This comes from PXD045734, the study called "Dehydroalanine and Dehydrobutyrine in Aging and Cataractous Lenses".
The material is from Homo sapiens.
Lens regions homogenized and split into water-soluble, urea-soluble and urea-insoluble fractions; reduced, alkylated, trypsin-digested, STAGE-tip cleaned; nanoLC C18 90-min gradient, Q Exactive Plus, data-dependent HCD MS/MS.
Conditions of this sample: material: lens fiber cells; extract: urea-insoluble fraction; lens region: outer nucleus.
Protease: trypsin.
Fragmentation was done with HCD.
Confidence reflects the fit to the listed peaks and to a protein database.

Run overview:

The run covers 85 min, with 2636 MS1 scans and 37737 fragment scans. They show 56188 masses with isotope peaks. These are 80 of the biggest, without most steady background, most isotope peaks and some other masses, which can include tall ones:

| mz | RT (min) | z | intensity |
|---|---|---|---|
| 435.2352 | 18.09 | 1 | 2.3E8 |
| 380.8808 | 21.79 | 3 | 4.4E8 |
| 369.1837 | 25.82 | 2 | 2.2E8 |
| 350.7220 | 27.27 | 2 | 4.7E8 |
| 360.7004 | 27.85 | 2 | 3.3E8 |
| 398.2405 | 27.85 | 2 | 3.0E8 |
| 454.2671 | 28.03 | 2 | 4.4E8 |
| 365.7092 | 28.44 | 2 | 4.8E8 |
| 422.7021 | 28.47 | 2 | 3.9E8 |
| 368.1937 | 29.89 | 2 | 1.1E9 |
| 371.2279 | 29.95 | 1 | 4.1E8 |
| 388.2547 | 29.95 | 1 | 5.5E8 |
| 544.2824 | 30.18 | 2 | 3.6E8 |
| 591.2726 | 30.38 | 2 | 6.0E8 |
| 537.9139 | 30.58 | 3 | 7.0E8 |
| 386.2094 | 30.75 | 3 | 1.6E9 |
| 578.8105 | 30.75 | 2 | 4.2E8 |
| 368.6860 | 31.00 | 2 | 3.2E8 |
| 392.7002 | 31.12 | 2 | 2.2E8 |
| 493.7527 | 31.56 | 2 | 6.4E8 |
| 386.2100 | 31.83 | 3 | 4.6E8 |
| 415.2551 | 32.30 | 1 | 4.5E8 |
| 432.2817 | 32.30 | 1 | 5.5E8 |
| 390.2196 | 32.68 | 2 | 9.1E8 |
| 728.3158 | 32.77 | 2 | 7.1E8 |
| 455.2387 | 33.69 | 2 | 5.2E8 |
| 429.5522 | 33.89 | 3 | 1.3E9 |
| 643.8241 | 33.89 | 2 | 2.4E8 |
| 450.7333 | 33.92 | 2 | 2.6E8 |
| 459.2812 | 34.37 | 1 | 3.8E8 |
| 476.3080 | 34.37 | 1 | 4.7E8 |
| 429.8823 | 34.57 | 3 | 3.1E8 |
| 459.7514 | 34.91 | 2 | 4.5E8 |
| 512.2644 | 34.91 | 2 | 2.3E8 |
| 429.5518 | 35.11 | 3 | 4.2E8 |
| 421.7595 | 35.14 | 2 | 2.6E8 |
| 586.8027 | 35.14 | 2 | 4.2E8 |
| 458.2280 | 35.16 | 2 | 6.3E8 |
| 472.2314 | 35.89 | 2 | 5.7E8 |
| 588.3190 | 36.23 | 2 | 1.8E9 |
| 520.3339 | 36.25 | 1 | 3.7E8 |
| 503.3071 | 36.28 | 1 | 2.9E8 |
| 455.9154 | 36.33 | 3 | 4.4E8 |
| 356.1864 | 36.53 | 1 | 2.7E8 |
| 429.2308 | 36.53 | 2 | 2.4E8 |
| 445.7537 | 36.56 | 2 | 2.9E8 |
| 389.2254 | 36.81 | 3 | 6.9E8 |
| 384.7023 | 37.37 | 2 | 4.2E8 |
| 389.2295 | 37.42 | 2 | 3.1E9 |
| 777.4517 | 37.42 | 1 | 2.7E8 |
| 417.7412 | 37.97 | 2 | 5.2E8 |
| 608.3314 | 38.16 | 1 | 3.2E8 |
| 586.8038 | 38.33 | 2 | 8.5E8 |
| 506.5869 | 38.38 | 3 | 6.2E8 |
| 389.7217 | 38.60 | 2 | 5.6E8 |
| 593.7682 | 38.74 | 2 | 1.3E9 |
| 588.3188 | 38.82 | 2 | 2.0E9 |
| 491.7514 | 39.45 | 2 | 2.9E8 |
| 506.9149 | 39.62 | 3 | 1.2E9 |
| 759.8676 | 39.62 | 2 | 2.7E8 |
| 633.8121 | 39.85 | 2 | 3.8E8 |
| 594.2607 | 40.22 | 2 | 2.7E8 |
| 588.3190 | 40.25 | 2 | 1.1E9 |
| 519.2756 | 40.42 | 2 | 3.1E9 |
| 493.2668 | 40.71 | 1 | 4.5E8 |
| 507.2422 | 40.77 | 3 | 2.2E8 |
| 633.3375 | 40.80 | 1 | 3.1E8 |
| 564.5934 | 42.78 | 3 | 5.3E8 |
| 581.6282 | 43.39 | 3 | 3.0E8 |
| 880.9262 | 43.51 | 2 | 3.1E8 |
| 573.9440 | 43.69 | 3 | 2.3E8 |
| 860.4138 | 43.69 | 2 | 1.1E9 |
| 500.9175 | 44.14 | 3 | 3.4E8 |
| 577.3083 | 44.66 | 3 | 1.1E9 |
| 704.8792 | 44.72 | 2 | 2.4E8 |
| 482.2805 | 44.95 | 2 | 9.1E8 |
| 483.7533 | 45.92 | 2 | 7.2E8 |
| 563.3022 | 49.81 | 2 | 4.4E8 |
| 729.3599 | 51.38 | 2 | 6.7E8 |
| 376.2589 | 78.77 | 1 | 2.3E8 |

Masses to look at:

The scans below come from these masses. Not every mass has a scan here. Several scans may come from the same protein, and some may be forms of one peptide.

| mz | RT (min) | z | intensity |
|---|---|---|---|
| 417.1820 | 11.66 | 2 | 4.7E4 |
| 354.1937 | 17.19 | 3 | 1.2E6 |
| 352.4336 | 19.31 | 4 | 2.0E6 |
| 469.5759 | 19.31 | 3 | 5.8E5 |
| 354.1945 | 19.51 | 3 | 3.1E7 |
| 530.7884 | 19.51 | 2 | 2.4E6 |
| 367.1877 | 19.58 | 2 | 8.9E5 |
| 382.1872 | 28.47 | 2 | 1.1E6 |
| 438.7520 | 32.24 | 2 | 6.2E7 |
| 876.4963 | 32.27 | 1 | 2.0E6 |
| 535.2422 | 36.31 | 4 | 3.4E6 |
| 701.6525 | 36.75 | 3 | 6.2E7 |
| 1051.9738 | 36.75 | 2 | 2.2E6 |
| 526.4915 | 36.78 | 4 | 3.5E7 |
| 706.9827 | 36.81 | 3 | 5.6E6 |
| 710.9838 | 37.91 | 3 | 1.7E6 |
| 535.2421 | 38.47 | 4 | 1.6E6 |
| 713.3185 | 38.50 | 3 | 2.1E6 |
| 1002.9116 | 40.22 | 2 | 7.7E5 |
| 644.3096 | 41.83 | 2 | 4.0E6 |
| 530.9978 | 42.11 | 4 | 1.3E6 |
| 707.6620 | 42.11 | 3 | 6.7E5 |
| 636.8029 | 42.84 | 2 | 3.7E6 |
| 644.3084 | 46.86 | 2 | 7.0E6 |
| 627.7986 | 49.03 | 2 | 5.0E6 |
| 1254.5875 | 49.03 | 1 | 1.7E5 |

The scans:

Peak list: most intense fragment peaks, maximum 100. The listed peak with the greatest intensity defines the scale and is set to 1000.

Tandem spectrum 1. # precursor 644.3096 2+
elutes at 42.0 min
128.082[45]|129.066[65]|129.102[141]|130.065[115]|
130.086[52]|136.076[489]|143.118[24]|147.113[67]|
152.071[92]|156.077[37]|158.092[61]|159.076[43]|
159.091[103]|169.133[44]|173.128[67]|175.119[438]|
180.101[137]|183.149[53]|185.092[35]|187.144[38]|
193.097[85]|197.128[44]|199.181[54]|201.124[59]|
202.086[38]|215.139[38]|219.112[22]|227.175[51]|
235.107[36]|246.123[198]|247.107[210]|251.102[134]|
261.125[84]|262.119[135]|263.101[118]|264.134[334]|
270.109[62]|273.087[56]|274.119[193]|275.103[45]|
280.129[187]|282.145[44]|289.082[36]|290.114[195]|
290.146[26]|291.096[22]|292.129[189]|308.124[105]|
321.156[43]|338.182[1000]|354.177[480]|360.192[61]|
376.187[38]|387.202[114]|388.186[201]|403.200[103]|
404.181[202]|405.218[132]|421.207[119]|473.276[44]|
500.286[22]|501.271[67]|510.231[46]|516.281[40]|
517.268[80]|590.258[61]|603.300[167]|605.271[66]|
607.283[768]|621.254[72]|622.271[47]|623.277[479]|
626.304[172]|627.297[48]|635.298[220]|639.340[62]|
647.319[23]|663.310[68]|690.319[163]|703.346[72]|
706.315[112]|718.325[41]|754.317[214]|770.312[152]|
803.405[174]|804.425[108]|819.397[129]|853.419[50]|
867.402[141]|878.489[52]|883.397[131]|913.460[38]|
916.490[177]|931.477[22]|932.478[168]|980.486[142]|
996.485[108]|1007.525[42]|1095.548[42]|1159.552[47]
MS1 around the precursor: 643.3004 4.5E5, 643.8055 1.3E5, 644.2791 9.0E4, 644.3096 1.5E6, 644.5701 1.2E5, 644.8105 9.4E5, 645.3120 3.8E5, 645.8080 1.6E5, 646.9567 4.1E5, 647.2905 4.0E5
Candidate: QYLLM(+31.99)PGDYR (0.90)
Protein: Gamma-crystallin D (CRYGD, P07320)
Identified fragments: 136.08 Y immonium | 158.09 y1-NH3 | 175.12 y1 | 199.18 int(LL-CO) | 227.18 int(LL) | 264.13 a2 | 270.11 int(PGD) | 274.12 b2-H2O | 275.10 b2-NH3 | 292.13 b2 | 321.16 y2-NH3 | 338.18 y2 | 387.20 b3-H2O | 388.19 b3-NH3 | 500.29 b4-H2O | 501.27 b4-NH3 | 510.23 y4 | 590.26 y5-NH3 | 607.28 y5 | 635.30 parent-H2O²⁺ | 770.31 y6 | 883.40 y7 | 996.49 y8 | 1159.55 y9

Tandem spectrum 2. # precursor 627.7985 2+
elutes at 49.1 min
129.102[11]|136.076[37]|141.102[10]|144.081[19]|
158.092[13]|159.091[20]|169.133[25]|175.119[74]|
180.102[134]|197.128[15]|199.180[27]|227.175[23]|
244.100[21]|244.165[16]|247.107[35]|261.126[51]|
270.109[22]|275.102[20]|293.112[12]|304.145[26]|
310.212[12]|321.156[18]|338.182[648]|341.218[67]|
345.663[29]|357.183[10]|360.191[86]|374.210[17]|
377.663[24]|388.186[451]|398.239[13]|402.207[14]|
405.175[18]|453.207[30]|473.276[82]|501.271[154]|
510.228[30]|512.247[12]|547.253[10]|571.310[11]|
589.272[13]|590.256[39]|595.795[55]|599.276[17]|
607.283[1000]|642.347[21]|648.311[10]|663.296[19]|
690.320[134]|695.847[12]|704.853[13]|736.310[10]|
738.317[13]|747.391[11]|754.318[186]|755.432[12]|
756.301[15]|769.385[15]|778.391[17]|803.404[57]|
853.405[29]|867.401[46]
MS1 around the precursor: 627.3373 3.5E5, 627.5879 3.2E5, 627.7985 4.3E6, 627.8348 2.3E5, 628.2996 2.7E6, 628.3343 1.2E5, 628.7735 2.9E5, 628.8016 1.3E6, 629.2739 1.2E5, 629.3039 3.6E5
Relative to scan 1, the neutral mass is about 33.02 Da lighter. Shared peaks include that scan's y1, y2, y4 and y5.
Candidate: (-17.03)-QYLLM(+15.99)PGDYR (0.99)
Protein: Gamma-crystallin D (CRYGD, P07320)
Identified fragments: 136.08 Y immonium | 158.09 y1-NH3 | 175.12 y1 | 199.18 int(LL-CO) | 227.18 int(LL) | 247.11 a2 | 261.13 int(LM(+15.99)) | 270.11 int(PGD) | 275.10 b2 | 304.15 y5²⁺ | 321.16 y2-NH3 | 338.18 y2 | 345.66 y6-CH4SO²⁺ | 360.19 a3 | 374.21 int(LLM(+15.99)) | 377.66 y6²⁺ | 388.19 b3 | 453.21 y3 | 473.28 a4 | 501.27 b4 | 510.23 y4 | 589.27 y5-H2O | 590.26 y5-NH3 | 595.80 parent-CH4SO²⁺ | 607.28 y5 | 648.31 b5 | 690.32 y6-CH4SO | 736.31 y6-H2O | 754.32 y6 | 803.40 y7-CH4SO | 853.41 b8-CH4SO | 867.40 y7

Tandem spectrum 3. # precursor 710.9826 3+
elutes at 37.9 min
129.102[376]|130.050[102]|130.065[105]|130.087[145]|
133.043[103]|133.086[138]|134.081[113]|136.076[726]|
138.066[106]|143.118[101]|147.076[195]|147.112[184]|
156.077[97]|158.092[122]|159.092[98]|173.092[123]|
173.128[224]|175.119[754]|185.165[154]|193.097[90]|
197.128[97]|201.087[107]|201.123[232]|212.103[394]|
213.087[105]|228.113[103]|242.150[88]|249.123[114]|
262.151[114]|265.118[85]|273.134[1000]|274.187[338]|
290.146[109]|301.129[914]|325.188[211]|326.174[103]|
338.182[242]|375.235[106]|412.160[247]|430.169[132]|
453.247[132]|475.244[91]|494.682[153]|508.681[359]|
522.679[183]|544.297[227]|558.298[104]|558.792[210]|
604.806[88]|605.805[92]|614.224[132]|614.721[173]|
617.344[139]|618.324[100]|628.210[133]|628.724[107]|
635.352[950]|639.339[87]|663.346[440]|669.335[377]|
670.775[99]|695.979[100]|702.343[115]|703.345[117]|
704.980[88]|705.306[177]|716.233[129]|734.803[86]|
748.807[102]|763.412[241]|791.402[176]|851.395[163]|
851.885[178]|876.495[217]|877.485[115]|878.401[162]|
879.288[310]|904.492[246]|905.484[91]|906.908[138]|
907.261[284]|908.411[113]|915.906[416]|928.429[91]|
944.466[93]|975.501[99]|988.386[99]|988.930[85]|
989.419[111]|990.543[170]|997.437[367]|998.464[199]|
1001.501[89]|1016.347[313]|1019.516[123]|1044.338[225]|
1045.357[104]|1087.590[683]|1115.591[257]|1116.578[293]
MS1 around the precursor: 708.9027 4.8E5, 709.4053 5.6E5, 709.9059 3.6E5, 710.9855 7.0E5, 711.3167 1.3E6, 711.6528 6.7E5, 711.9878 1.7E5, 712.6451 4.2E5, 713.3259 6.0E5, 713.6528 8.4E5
Candidate: unassigned

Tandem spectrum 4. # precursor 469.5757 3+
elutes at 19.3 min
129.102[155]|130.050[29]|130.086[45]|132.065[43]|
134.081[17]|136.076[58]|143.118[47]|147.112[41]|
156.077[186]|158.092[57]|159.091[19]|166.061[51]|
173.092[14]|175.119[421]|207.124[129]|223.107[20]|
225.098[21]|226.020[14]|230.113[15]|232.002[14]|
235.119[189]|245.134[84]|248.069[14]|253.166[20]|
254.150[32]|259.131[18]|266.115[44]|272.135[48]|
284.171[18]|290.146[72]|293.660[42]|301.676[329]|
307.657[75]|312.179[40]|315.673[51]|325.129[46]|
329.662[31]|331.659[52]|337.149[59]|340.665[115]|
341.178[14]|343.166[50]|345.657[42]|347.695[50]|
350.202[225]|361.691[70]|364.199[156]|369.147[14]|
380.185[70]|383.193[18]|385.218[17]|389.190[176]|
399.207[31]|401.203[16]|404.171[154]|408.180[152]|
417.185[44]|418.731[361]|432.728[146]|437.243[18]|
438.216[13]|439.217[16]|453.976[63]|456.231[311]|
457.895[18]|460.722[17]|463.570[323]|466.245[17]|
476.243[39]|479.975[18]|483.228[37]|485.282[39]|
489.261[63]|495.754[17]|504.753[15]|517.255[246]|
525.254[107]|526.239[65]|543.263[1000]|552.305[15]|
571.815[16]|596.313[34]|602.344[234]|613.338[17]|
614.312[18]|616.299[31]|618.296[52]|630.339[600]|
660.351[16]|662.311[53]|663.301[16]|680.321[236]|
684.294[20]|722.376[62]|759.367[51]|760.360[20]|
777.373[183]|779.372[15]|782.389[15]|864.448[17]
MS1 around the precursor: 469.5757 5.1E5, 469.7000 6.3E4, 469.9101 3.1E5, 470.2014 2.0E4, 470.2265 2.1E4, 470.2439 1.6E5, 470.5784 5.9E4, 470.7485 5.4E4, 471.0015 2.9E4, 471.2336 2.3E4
Candidate: SC(+57.02)RLIPHSGSHR (0.99)
Protein: Gamma-crystallin D (CRYGD, P07320)
Identified fragments: 158.09 y1-NH3 | 175.12 y1 | 207.12 int(PH-CO) | 225.10 int(HS) | 235.12 int(PH) | 248.07 b2 | 259.13 b4²⁺ | 272.14 y5²⁺ | 312.18 y2 | 315.67 b5²⁺ | 331.66 y6-H2O²⁺ | 340.67 y6²⁺ | 364.20 b6²⁺ | 380.19 y7-H2O²⁺ | 389.19 y7²⁺ | 399.21 y3 | 404.17 b3 | 432.73 b7²⁺ | 438.22 y4-H2O | 456.23 y4 | 463.57 parent-H2O³⁺ | 476.24 b8²⁺ | 489.26 a4 | 495.75 b9-H2O²⁺ | 504.75 b9²⁺ | 517.26 b4 | 525.25 y5-H2O | 526.24 y5-NH3 | 543.26 y5 | 571.82 y10-NH3²⁺ | 602.34 a5 | 630.34 b5 | 662.31 y6-H2O | 663.30 y6-NH3 | 680.32 y6 | 759.37 y7-H2O | 777.37 y7 | 864.45 b7

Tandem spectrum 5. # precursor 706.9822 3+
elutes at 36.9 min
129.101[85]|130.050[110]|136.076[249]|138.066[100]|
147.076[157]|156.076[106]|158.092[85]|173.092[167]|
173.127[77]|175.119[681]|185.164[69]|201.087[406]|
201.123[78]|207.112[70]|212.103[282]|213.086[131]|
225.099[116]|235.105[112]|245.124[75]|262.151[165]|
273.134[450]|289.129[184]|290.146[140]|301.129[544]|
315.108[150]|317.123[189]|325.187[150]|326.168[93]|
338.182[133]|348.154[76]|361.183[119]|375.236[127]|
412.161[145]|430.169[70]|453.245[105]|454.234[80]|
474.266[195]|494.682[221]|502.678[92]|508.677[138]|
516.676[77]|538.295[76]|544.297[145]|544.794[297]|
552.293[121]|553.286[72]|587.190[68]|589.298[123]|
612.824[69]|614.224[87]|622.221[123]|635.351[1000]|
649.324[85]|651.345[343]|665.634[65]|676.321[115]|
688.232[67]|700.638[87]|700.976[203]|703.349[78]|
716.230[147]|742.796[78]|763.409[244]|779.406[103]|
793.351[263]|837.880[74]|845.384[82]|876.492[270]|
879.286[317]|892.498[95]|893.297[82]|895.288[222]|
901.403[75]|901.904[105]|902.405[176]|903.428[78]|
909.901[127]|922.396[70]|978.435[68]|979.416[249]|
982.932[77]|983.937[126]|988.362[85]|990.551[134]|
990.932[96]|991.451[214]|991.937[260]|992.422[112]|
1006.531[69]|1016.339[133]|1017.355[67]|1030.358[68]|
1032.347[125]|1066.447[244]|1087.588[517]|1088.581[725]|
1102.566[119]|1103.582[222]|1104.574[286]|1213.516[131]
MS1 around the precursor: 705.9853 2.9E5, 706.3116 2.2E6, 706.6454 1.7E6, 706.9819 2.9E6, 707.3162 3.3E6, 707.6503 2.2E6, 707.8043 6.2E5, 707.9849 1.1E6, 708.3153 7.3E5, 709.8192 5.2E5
Candidate: HYEC(+57.02)SSDH(+15.99)PNLQPYLSR (0.35)
Protein: Gamma-crystallin D (CRYGD, P07320), if the peptide is right
Identified fragments: 136.08 Y immonium | 158.09 y1-NH3 | 175.12 y1 | 245.12 y2-NH3 | 262.15 y2 | 273.13 a2 | 301.13 b2 | 325.19 int(PNL) | 375.24 y3 | 412.16 b3-H2O | 430.17 b3 | 453.25 int(PNLQ) | 516.68 b8²⁺ | 538.30 y4 | 544.30 y9²⁺ | 622.22 b10²⁺ | 635.35 y5 | 700.98 parent-H2O³⁺ | 742.80 b12²⁺ | 763.41 y6 | 845.38 y14²⁺ | 876.49 y7 | 879.29 b7 | 901.40 y15-NH3²⁺ | 901.90 y15-NH3²⁺+i | 902.41 y15-NH3²⁺+2i | 909.90 y15²⁺ | 982.93 y16-NH3²⁺ | 1032.35 b8 | 1087.59 y9

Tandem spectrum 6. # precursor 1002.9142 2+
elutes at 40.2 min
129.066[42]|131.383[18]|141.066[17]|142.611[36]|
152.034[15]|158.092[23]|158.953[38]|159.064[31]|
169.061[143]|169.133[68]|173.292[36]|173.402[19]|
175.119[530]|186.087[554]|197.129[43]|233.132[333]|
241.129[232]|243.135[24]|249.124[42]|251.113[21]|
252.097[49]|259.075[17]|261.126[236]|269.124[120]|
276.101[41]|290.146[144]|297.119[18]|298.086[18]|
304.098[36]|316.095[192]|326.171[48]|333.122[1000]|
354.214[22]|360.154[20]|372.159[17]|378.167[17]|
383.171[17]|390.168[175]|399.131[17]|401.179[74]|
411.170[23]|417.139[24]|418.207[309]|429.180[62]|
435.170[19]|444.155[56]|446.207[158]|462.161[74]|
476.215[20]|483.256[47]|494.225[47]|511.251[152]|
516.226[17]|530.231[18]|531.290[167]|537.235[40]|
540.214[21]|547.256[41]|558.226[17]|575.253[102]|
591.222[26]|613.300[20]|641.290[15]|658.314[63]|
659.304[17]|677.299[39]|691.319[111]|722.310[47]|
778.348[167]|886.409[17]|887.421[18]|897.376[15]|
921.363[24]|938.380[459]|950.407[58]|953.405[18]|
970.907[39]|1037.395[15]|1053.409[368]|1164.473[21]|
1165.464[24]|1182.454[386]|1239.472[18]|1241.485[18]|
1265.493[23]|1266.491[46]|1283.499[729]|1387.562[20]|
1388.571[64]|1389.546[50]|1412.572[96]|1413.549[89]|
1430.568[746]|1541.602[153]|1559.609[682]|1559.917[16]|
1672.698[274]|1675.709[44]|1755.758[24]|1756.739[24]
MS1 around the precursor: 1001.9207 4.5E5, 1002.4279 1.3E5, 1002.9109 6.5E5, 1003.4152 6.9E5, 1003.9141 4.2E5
Candidate: GQM(+15.99)IEFTEDC(+57.02)SC(+57.02)LQDR (0.99)
Protein: Gamma-crystallin D (CRYGD, P07320)
Identified fragments: 158.09 a2 | 169.06 b2-NH3 | 175.12 y1 | 186.09 b2 | 233.13 int(M(+15.99)I-CO) | 243.14 int(IE) | 249.12 int(FT) | 261.13 int(M(+15.99)I) | 269.12 b3-CH4SO | 276.10 int(QM(+15.99)) | 290.15 y2 | 316.10 b3-NH3 | 333.12 b3 | 360.15 int(EFT-H2O) | 372.16 int(M(+15.99)IE-H2O) | 378.17 int(EFT) | 390.17 int(M(+15.99)IE) | 401.18 y3-NH3 | 418.21 y3 | 429.18 b4-NH3 | 446.21 b4 | 511.25 b5-CH4SO | 531.29 y4 | 537.24 int(M(+15.99)IEF) | 547.26 a5 | 558.23 b5-NH3 | 575.25 b5 | 691.32 y5 | 722.31 b6 | 778.35 y6 | 921.36 y7-NH3 | 938.38 y7 | 970.91 parent-CH4SO²⁺ | 1053.41 y8 | 1182.45 y9 | 1265.49 y10-H2O | 1283.50 y10 | 1413.55 y11-NH3 | 1430.57 y11 | 1541.60 y12-H2O | 1559.61 y12 | 1672.70 y13

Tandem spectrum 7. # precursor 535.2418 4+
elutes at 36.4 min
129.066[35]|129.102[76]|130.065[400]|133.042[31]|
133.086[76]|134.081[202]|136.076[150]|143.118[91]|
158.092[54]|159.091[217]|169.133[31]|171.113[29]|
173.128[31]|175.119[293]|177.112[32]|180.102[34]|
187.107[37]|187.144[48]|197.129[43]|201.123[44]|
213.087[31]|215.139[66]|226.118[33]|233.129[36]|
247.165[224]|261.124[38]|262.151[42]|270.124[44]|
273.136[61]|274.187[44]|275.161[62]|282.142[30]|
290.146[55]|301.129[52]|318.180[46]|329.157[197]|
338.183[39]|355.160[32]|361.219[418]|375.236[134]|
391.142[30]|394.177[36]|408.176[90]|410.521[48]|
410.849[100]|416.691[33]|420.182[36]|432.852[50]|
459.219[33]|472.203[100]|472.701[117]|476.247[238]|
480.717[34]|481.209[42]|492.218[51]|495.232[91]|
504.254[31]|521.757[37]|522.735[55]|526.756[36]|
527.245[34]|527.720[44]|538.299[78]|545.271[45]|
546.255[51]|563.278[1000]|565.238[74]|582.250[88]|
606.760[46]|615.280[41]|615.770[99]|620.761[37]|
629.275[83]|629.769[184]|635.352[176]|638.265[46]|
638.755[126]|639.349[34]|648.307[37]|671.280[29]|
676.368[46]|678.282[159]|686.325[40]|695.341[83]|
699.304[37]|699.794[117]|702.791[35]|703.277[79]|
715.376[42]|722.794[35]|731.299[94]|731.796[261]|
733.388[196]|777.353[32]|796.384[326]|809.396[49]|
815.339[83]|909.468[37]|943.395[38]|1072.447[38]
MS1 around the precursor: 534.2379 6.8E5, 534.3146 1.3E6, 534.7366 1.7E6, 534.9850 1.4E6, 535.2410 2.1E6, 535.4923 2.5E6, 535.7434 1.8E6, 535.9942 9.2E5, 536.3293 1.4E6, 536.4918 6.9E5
Candidate: RGDYADHQQ(+0.98)WM(+15.99)GLSDSVR (0.80); or RGDYADHQ(+0.98)QWM(+15.99)GLSDSVR (0.15)
Localization is not certain.
Protein: Gamma-crystallin D (CRYGD, P07320)
Identified fragments (first sequence): 136.08 Y immonium | 143.12 int(GL-CO) | 158.09 y1-NH3 | 159.09 W immonium | 171.11 int(GL) | 173.13 int(LS-CO) | 175.12 y1 | 187.11 int(SV) | 201.12 int(LS) | 273.14 y5-H2O²⁺ | 274.19 y2 | 282.14 y5²⁺ | 329.16 b3 | 361.22 y3 | 391.14 int(WM(+15.99)G) | 408.18 b7²⁺ | 420.18 b10³⁺ | 459.22 y4-NH3 | 472.20 b8²⁺ | 472.70 b8²⁺+i | 476.25 y4 | 492.22 b4 | 527.72 b9-H2O²⁺ | 545.27 y5-H2O | 546.26 y5-NH3 | 563.28 y5 | 620.76 b10-H2O²⁺ | 629.77 b10²⁺ | 676.37 y6 | 678.28 b6 | 703.28 b11²⁺ | 715.38 y7-H2O | 722.79 b12-H2O²⁺ | 731.80 b12²⁺ | 733.39 y7 | 815.34 b7 | 943.40 b8 | 1072.45 b9

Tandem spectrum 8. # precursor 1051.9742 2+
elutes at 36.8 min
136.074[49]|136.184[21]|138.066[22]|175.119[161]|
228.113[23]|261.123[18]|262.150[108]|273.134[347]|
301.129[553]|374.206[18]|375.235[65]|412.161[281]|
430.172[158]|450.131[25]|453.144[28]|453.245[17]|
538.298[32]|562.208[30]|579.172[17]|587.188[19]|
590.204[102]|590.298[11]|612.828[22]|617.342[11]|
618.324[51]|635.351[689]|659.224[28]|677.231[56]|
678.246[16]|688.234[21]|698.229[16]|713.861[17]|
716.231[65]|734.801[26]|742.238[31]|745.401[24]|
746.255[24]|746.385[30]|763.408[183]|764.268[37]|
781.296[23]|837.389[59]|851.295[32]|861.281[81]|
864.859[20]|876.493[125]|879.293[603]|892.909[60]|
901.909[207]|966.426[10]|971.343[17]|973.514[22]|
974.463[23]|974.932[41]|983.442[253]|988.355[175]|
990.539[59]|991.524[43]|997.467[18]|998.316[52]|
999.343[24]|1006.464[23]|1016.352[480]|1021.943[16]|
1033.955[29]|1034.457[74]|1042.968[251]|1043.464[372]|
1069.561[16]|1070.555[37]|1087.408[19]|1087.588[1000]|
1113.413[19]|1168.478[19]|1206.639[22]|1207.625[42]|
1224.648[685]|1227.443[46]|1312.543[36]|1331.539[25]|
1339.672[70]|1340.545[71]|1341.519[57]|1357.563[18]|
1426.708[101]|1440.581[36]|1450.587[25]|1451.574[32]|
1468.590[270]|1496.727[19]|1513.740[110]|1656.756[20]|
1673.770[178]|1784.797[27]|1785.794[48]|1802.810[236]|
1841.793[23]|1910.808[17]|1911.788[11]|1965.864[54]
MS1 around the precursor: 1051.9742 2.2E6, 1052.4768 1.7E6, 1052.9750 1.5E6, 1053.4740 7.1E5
Candidate: HYEC(+57.02)SSDHPNLQPYLSR (0.99)
Protein: Gamma-crystallin D (CRYGD, P07320)
Identified fragments: 136.07 Y immonium | 175.12 y1 | 261.12 int(PY) | 262.15 y2 | 273.13 a2 | 301.13 b2 | 374.21 int(PYL) | 375.24 y3 | 412.16 b3-H2O | 430.17 b3 | 450.13 int(C(+57.02)SSD) | 453.14 int(YEC(+57.02)) | 453.25 int(PNLQ) | 538.30 y4 | 562.21 a4 | 590.20 b4 | 612.83 y10²⁺ | 617.34 y5-H2O | 618.32 y5-NH3 | 635.35 y5 | 659.22 b5-H2O | 677.23 b5 | 713.86 y12²⁺ | 734.80 b12²⁺ | 745.40 y6-H2O | 746.26 b6-H2O | 746.39 y6-NH3 | 763.41 y6 | 764.27 b6 | 837.39 y14²⁺ | 851.30 a7 | 861.28 b7-H2O | 864.86 b14²⁺ | 876.49 y7 | 879.29 b7 | 892.91 y15-H2O²⁺ | 901.91 y15²⁺ | 973.51 y8-NH3 | 974.93 y16-NH3²⁺ | 983.44 y16²⁺ | 988.36 a8 | 990.54 y8 | 1016.35 b8 | 1042.97 parent-H2O²⁺ | 1043.46 parent-NH3²⁺ | 1070.56 y9-NH3 | 1087.59 y9 | 1113.41 b9 | 1206.64 y10-H2O | 1207.63 y10-NH3 | 1224.65 y10 | 1227.44 b10 | 1339.67 y11 | 1426.71 y12 | 1450.59 b12-H2O | 1451.57 b12-NH3 | 1468.59 b12 | 1513.74 y13 | 1656.76 y14-NH3 | 1673.77 y14 | 1784.80 y15-H2O | 1785.79 y15-NH3 | 1802.81 y15 | 1841.79 b15 | 1910.81 b16-H2O | 1911.79 b16-NH3 | 1965.86 y16

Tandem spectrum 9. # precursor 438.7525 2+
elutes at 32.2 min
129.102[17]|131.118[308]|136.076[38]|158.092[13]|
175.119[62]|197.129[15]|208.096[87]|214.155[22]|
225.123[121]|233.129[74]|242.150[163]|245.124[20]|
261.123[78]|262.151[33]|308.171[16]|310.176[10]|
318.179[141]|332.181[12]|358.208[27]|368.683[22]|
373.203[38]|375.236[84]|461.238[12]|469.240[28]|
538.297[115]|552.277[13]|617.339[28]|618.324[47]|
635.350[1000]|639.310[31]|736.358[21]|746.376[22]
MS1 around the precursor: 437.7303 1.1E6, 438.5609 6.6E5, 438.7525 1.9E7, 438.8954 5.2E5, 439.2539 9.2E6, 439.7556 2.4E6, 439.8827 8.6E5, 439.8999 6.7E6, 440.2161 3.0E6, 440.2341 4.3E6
Relative to scan 8, this peptide measures about 1226.44 Da lighter. The peaks in common include that scan's y1, y2, y3, y4 and y5. Moved by the same mass: scan 8's b12 to 242.15 (b2 here).
Candidate: LQPYLSR (0.99)
Protein: Gamma-crystallin D (CRYGD, P07320)
Identified fragments: 136.08 Y immonium | 158.09 y1-NH3 | 175.12 y1 | 214.16 a2 | 225.12 b2-NH3 | 233.13 int(PY-CO) | 242.15 b2 | 245.12 y2-NH3 | 261.12 int(PY) | 262.15 y2 | 318.18 y5²⁺ | 358.21 y3-NH3 | 373.20 y6-H2O²⁺ | 375.24 y3 | 461.24 int(PYLS) | 538.30 y4 | 617.34 y5-H2O | 618.32 y5-NH3 | 635.35 y5 | 746.38 y6-NH3

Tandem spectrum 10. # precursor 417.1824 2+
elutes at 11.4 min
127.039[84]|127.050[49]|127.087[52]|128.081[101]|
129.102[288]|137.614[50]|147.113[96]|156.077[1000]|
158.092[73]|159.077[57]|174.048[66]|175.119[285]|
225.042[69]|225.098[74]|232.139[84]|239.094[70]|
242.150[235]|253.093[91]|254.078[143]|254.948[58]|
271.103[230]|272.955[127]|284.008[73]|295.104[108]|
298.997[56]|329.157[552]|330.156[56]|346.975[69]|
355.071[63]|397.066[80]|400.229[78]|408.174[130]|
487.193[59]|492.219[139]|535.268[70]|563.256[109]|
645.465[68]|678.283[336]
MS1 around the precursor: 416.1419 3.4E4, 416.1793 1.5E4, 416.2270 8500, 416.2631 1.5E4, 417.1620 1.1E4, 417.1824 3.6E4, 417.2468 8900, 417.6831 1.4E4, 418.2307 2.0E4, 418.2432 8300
Candidate: RGDYADH (0.90)
Protein: Gamma-crystallin D (CRYGD, P07320)
Identified fragments: 156.08 y1 | 253.09 y2-H2O | 271.10 y2 | 329.16 b3 | 408.17 parent-H2O²⁺ | 487.19 y4-H2O | 492.22 b4 | 563.26 b5 | 678.28 b6

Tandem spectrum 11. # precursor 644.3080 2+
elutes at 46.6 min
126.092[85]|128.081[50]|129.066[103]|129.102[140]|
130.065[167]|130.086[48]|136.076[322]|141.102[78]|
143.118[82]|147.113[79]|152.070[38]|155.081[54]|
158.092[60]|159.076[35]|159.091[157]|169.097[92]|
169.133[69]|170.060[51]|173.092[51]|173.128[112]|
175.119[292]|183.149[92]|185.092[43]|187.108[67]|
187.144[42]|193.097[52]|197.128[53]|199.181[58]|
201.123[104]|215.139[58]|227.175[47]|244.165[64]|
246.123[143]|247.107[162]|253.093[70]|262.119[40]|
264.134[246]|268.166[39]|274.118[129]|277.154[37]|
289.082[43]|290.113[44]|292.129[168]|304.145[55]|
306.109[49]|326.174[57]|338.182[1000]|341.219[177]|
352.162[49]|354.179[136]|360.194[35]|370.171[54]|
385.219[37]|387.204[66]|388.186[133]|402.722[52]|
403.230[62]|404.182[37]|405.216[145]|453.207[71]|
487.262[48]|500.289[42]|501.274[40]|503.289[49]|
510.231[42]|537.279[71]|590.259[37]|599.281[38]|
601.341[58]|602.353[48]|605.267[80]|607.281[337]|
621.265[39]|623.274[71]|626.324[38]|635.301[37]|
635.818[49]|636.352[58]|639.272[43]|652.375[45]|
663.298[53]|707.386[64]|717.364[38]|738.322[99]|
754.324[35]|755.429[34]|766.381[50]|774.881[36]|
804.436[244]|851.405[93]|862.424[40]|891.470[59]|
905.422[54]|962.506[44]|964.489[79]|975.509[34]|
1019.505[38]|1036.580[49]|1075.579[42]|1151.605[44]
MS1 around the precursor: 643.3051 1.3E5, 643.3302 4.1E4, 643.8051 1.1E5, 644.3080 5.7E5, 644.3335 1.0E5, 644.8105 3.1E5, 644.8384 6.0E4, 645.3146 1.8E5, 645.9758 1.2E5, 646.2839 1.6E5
Candidate: no confident match

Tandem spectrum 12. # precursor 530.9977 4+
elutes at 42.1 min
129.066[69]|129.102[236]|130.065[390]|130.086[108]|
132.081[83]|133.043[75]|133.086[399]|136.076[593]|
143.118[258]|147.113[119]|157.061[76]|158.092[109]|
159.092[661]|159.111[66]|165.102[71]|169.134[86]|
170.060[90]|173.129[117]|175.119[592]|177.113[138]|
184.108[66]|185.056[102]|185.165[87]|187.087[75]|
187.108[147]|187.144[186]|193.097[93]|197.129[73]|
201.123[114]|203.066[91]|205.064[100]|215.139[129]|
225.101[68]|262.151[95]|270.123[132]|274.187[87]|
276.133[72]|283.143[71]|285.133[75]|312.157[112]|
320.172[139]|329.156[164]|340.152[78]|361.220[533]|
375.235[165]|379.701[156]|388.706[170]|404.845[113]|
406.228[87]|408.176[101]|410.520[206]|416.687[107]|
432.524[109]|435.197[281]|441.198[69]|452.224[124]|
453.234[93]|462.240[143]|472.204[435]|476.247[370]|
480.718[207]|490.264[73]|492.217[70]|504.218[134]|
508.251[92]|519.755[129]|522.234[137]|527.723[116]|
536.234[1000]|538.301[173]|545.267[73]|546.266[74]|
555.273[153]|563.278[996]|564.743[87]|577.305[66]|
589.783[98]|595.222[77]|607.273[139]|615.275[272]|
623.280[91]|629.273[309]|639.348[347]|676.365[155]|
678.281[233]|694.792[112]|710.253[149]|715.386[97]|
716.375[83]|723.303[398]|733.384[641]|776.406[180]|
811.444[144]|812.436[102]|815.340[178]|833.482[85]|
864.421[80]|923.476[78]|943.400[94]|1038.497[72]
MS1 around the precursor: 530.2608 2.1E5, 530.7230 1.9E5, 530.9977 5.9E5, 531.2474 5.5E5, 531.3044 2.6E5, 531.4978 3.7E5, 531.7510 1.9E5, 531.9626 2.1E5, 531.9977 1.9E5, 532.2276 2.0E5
Compared with scan 10, this peptide measures about 1287.61 Da heavier. The peaks in common include that scan's b3, b4 and b6.
Candidate: RGDYADHQQWMGLSDSVR (0.99)
Protein: Gamma-crystallin D (CRYGD, P07320)
Identified fragments: 136.08 Y immonium | 158.09 y1-NH3 | 159.09 W immonium | 159.11 int(SV-CO) | 173.13 int(LS-CO) | 175.12 y1 | 185.06 int(SD-H2O) | 187.11 int(SV) | 201.12 int(LS) | 203.07 int(SD) | 274.19 y2 | 329.16 b3 | 361.22 y3 | 408.18 b7²⁺ | 472.20 b8²⁺ | 476.25 y4 | 492.22 b4 | 527.72 b9-NH3²⁺ | 536.23 b9²⁺ | 545.27 y5-H2O | 563.28 y5 | 589.78 y10²⁺ | 629.27 b10²⁺ | 676.37 y6 | 678.28 b6 | 694.79 b11²⁺ | 723.30 b12²⁺ | 733.38 y7 | 815.34 b7 | 864.42 y8 | 943.40 b8

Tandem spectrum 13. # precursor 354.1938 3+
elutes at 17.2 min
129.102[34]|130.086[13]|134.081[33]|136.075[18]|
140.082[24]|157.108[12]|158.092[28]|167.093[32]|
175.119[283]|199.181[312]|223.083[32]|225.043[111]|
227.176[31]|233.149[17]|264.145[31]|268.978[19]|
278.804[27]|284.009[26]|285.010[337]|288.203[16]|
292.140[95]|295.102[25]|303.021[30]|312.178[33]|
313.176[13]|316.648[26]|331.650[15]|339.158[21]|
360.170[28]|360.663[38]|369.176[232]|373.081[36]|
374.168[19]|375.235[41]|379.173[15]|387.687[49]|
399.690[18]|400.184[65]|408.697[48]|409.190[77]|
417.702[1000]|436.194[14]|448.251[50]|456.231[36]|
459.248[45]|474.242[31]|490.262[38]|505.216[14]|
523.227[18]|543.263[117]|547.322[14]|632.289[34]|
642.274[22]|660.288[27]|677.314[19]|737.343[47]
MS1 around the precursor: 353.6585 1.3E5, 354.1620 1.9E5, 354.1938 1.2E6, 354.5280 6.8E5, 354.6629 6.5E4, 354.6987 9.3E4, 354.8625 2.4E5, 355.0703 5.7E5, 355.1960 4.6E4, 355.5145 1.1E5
Against scan 4, this peptide measures about 346.15 Da lighter. Shared peaks include scan 4's y1, y2, y4 and y5.
Candidate: LIPH(+57.02)SGSHR (0.90)
Protein: Gamma-crystallin D (CRYGD, P07320)
Identified fragments: 157.11 y1-H2O | 158.09 y1-NH3 | 175.12 y1 | 199.18 a2 | 227.18 b2 | 264.15 int(PH(+57.02)-CO) | 278.80 y7³⁺ | 292.14 int(PH(+57.02)) | 312.18 y2 | 360.17 y6-H2O²⁺ | 360.66 y6-NH3²⁺ | 369.18 y6²⁺ | 379.17 int(PH(+57.02)S) | 408.70 y7-H2O²⁺ | 409.19 y7-NH3²⁺ | 417.70 y7²⁺ | 436.19 int(PH(+57.02)SG) | 456.23 y4 | 474.24 y8²⁺ | 523.23 int(PH(+57.02)SGS) | 543.26 y5 | 660.29 int(PH(+57.02)SGSH) | 737.34 y6

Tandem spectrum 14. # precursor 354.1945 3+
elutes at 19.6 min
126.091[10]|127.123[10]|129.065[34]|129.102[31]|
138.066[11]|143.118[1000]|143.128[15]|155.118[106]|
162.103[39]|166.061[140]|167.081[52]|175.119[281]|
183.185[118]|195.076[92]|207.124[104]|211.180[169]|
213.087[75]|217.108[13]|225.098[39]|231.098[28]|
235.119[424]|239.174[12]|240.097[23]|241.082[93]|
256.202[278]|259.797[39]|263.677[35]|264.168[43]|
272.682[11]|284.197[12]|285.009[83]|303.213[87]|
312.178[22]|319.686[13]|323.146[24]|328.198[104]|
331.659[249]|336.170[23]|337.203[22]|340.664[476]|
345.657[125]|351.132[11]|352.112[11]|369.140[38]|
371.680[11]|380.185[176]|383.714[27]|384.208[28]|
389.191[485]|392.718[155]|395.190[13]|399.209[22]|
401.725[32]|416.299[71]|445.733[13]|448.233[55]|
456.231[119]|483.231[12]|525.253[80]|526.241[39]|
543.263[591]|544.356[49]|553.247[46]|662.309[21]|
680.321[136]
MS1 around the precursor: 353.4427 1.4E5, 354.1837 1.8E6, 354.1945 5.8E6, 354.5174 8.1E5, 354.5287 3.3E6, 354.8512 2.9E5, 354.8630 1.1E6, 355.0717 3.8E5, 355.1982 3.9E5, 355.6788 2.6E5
The same precursor as scan 13, but 2 min later. A modification may sit on another residue here, which would move the fragments between the two sites. Shared peaks include that scan's y1, y2, y4 and y5.
Candidate: (+57.02)-LIPHSGSHR (0.85)
Protein: Gamma-crystallin D (CRYGD, P07320)
Identified fragments: 143.12 a1 | 175.12 y1 | 207.12 int(PH-CO) | 225.10 int(HS) | 235.12 int(PH) | 256.20 a2 | 259.80 y7³⁺ | 284.20 b2 | 312.18 y2 | 331.66 y6-H2O²⁺ | 340.66 y6²⁺ | 380.19 y7-H2O²⁺ | 389.19 y7²⁺ | 399.21 y3 | 445.73 y8²⁺ | 456.23 y4 | 525.25 y5-H2O | 526.24 y5-NH3 | 543.26 y5 | 662.31 y6-H2O | 680.32 y6

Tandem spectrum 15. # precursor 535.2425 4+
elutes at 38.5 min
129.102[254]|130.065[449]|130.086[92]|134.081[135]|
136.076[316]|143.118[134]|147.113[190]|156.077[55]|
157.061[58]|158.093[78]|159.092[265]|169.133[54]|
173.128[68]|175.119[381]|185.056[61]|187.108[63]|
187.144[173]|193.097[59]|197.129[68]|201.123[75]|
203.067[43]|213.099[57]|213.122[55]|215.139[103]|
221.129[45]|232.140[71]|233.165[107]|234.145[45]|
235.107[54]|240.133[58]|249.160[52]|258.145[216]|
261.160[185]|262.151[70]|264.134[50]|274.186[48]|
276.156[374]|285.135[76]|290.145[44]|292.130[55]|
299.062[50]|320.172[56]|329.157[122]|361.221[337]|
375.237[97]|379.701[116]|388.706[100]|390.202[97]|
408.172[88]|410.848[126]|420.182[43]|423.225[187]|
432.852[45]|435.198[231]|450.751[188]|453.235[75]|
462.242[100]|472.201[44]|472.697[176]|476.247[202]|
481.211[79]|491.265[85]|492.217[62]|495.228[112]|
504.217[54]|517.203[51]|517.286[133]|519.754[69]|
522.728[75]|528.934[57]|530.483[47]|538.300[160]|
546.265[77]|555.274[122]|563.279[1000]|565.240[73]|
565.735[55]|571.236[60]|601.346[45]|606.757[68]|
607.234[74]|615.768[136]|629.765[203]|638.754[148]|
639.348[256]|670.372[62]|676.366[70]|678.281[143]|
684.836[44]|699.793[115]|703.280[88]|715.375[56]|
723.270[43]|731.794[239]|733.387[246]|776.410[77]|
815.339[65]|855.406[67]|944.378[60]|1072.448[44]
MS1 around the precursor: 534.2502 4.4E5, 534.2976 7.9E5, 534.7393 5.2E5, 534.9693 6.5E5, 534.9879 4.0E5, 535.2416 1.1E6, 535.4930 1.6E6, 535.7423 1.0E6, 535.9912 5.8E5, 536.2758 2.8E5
Relative to scan 12, this peptide measures about 16.98 Da heavier. The peaks in common include scan 12's b7²⁺, y1, y2, y3, y4, y5, y6 and y7. Shifted by that mass, divided by the ion's charge: scan 12's b11²⁺ to 703.28, b12²⁺ to 731.79.
Candidate: RGDYADHQ(+0.98)QWM(+15.99)GLSDSVR (0.85); or RGDYADHQQ(+0.98)WM(+15.99)GLSDSVR (0.10)
Localization is not certain.
Protein: Gamma-crystallin D (CRYGD, P07320)
Identified fragments (first sequence): 136.08 Y immonium | 156.08 b3-H2O²⁺ | 158.09 y1-NH3 | 159.09 W immonium | 175.12 y1 | 240.13 int(GLS-H2O) | 258.15 int(GLS) | 274.19 y2 | 329.16 b3 | 361.22 y3 | 408.17 b7²⁺ | 420.18 b10³⁺ | 472.70 b8²⁺ | 476.25 y4 | 492.22 b4 | 563.28 y5 | 629.77 b10²⁺ | 676.37 y6 | 678.28 b6 | 703.28 b11²⁺ | 715.38 y7-H2O | 723.27 b12-NH3²⁺ | 731.79 b12²⁺ | 733.39 y7 | 815.34 b7 | 944.38 b8 | 1072.45 b9

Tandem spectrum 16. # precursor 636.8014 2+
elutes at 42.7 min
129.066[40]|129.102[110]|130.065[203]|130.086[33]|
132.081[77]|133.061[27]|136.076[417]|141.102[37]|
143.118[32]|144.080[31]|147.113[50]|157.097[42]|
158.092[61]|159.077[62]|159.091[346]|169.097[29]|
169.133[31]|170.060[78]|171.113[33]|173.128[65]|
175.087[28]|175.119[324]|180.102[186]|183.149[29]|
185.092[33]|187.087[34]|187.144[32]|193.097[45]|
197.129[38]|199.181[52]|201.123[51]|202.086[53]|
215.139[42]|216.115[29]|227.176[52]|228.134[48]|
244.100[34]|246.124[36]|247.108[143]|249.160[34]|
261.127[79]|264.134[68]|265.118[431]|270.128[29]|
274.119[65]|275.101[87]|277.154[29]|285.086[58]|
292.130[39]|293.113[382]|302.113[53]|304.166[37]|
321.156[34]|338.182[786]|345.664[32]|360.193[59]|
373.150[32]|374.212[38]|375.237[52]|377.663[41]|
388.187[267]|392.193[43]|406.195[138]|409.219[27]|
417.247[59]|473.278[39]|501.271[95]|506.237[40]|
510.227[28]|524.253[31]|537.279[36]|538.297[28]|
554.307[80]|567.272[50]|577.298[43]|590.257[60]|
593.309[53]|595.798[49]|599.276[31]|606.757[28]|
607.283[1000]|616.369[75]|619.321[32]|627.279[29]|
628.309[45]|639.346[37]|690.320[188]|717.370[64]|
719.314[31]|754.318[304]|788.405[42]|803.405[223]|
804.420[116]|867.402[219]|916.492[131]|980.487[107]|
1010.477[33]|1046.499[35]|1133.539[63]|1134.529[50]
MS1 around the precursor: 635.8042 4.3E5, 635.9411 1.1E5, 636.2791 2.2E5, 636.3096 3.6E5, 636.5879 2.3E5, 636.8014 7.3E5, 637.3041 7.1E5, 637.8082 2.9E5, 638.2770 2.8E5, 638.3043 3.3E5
Compared with scan 2, the neutral mass is about 18.01 Da heavier. Shared peaks include scan 2's y1, y2, y4, y5, y6, y6²⁺ and y7. Moved by the same mass: that scan's b2 to 293.11, b3 to 406.20.
Candidate: Q(+0.98)YLLM(+15.99)PGDYR (0.99)
Protein: Gamma-crystallin D (CRYGD, P07320)
Identified fragments: 136.08 Y immonium | 158.09 y1-NH3 | 175.12 y1 | 199.18 int(LL-CO) | 227.18 int(LL) | 249.16 int(YL-CO) | 261.13 int(LM(+15.99)) | 265.12 a2 | 275.10 b2-H2O | 277.15 int(YL) | 293.11 b2 | 321.16 y2-NH3 | 338.18 y2 | 345.66 y6-CH4SO²⁺ | 374.21 int(LLM(+15.99)) | 377.66 y6²⁺ | 388.19 b3-H2O | 406.20 b3 | 501.27 b4-H2O | 510.23 y4 | 590.26 y5-NH3 | 607.28 y5 | 690.32 y6-CH4SO | 754.32 y6 | 803.41 y7-CH4SO | 867.40 y7 | 916.49 y8-CH4SO | 980.49 y8

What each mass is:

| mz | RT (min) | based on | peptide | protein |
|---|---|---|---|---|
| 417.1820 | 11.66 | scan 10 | RGDYADH | CRYGD |
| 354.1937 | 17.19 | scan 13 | LIPH(+57.02)SGSHR | CRYGD |
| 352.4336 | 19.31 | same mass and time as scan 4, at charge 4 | SC(+57.02)RLIPHSGSHR | CRYGD |
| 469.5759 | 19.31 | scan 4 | SC(+57.02)RLIPHSGSHR | CRYGD |
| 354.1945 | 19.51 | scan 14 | (+57.02)-LIPHSGSHR | CRYGD |
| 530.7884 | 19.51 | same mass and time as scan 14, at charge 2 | (+57.02)-LIPHSGSHR | CRYGD |
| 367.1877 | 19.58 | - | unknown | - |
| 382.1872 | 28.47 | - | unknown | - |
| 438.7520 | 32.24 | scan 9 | LQPYLSR | CRYGD |
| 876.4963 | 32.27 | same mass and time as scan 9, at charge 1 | LQPYLSR | CRYGD |
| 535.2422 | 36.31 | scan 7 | RGDYADHQQ(+0.98)WM(+15.99)GLSDSVR (site uncertain) | CRYGD |
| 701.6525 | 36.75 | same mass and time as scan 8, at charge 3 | HYEC(+57.02)SSDHPNLQPYLSR | CRYGD |
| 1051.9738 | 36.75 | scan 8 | HYEC(+57.02)SSDHPNLQPYLSR | CRYGD |
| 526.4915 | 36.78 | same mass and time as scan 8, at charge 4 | HYEC(+57.02)SSDHPNLQPYLSR | CRYGD |
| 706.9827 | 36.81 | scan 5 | HYEC(+57.02)SSDH(+15.99)PNLQPYLSR (only a guess) | CRYGD, if the peptide is right |
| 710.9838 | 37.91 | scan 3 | unknown | - |
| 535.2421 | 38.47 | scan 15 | RGDYADHQ(+0.98)QWM(+15.99)GLSDSVR (site uncertain) | CRYGD |
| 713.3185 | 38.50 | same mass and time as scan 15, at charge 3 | RGDYADHQ(+0.98)QWM(+15.99)GLSDSVR (site uncertain) | CRYGD |
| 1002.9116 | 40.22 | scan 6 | GQM(+15.99)IEFTEDC(+57.02)SC(+57.02)LQDR | CRYGD |
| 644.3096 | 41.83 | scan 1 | QYLLM(+31.99)PGDYR | CRYGD |
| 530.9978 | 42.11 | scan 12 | RGDYADHQQWMGLSDSVR | CRYGD |
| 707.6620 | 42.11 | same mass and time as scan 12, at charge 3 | RGDYADHQQWMGLSDSVR | CRYGD |
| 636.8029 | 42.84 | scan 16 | Q(+0.98)YLLM(+15.99)PGDYR | CRYGD |
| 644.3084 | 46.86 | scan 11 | unknown | - |
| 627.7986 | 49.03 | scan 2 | (-17.03)-QYLLM(+15.99)PGDYR | CRYGD |
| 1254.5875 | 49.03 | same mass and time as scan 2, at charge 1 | (-17.03)-QYLLM(+15.99)PGDYR | CRYGD |

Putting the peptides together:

- Scans 1, 2, 4, 6, 7, 8, 9, 10, 12, 13, 14, 15 and 16: 8 peptides of Gamma-crystallin D (CRYGD, P07320). These scans cover residues 16-32, 60-89, 100-115 and 143-152 of its 174 residues. Scan 5 may belong here too.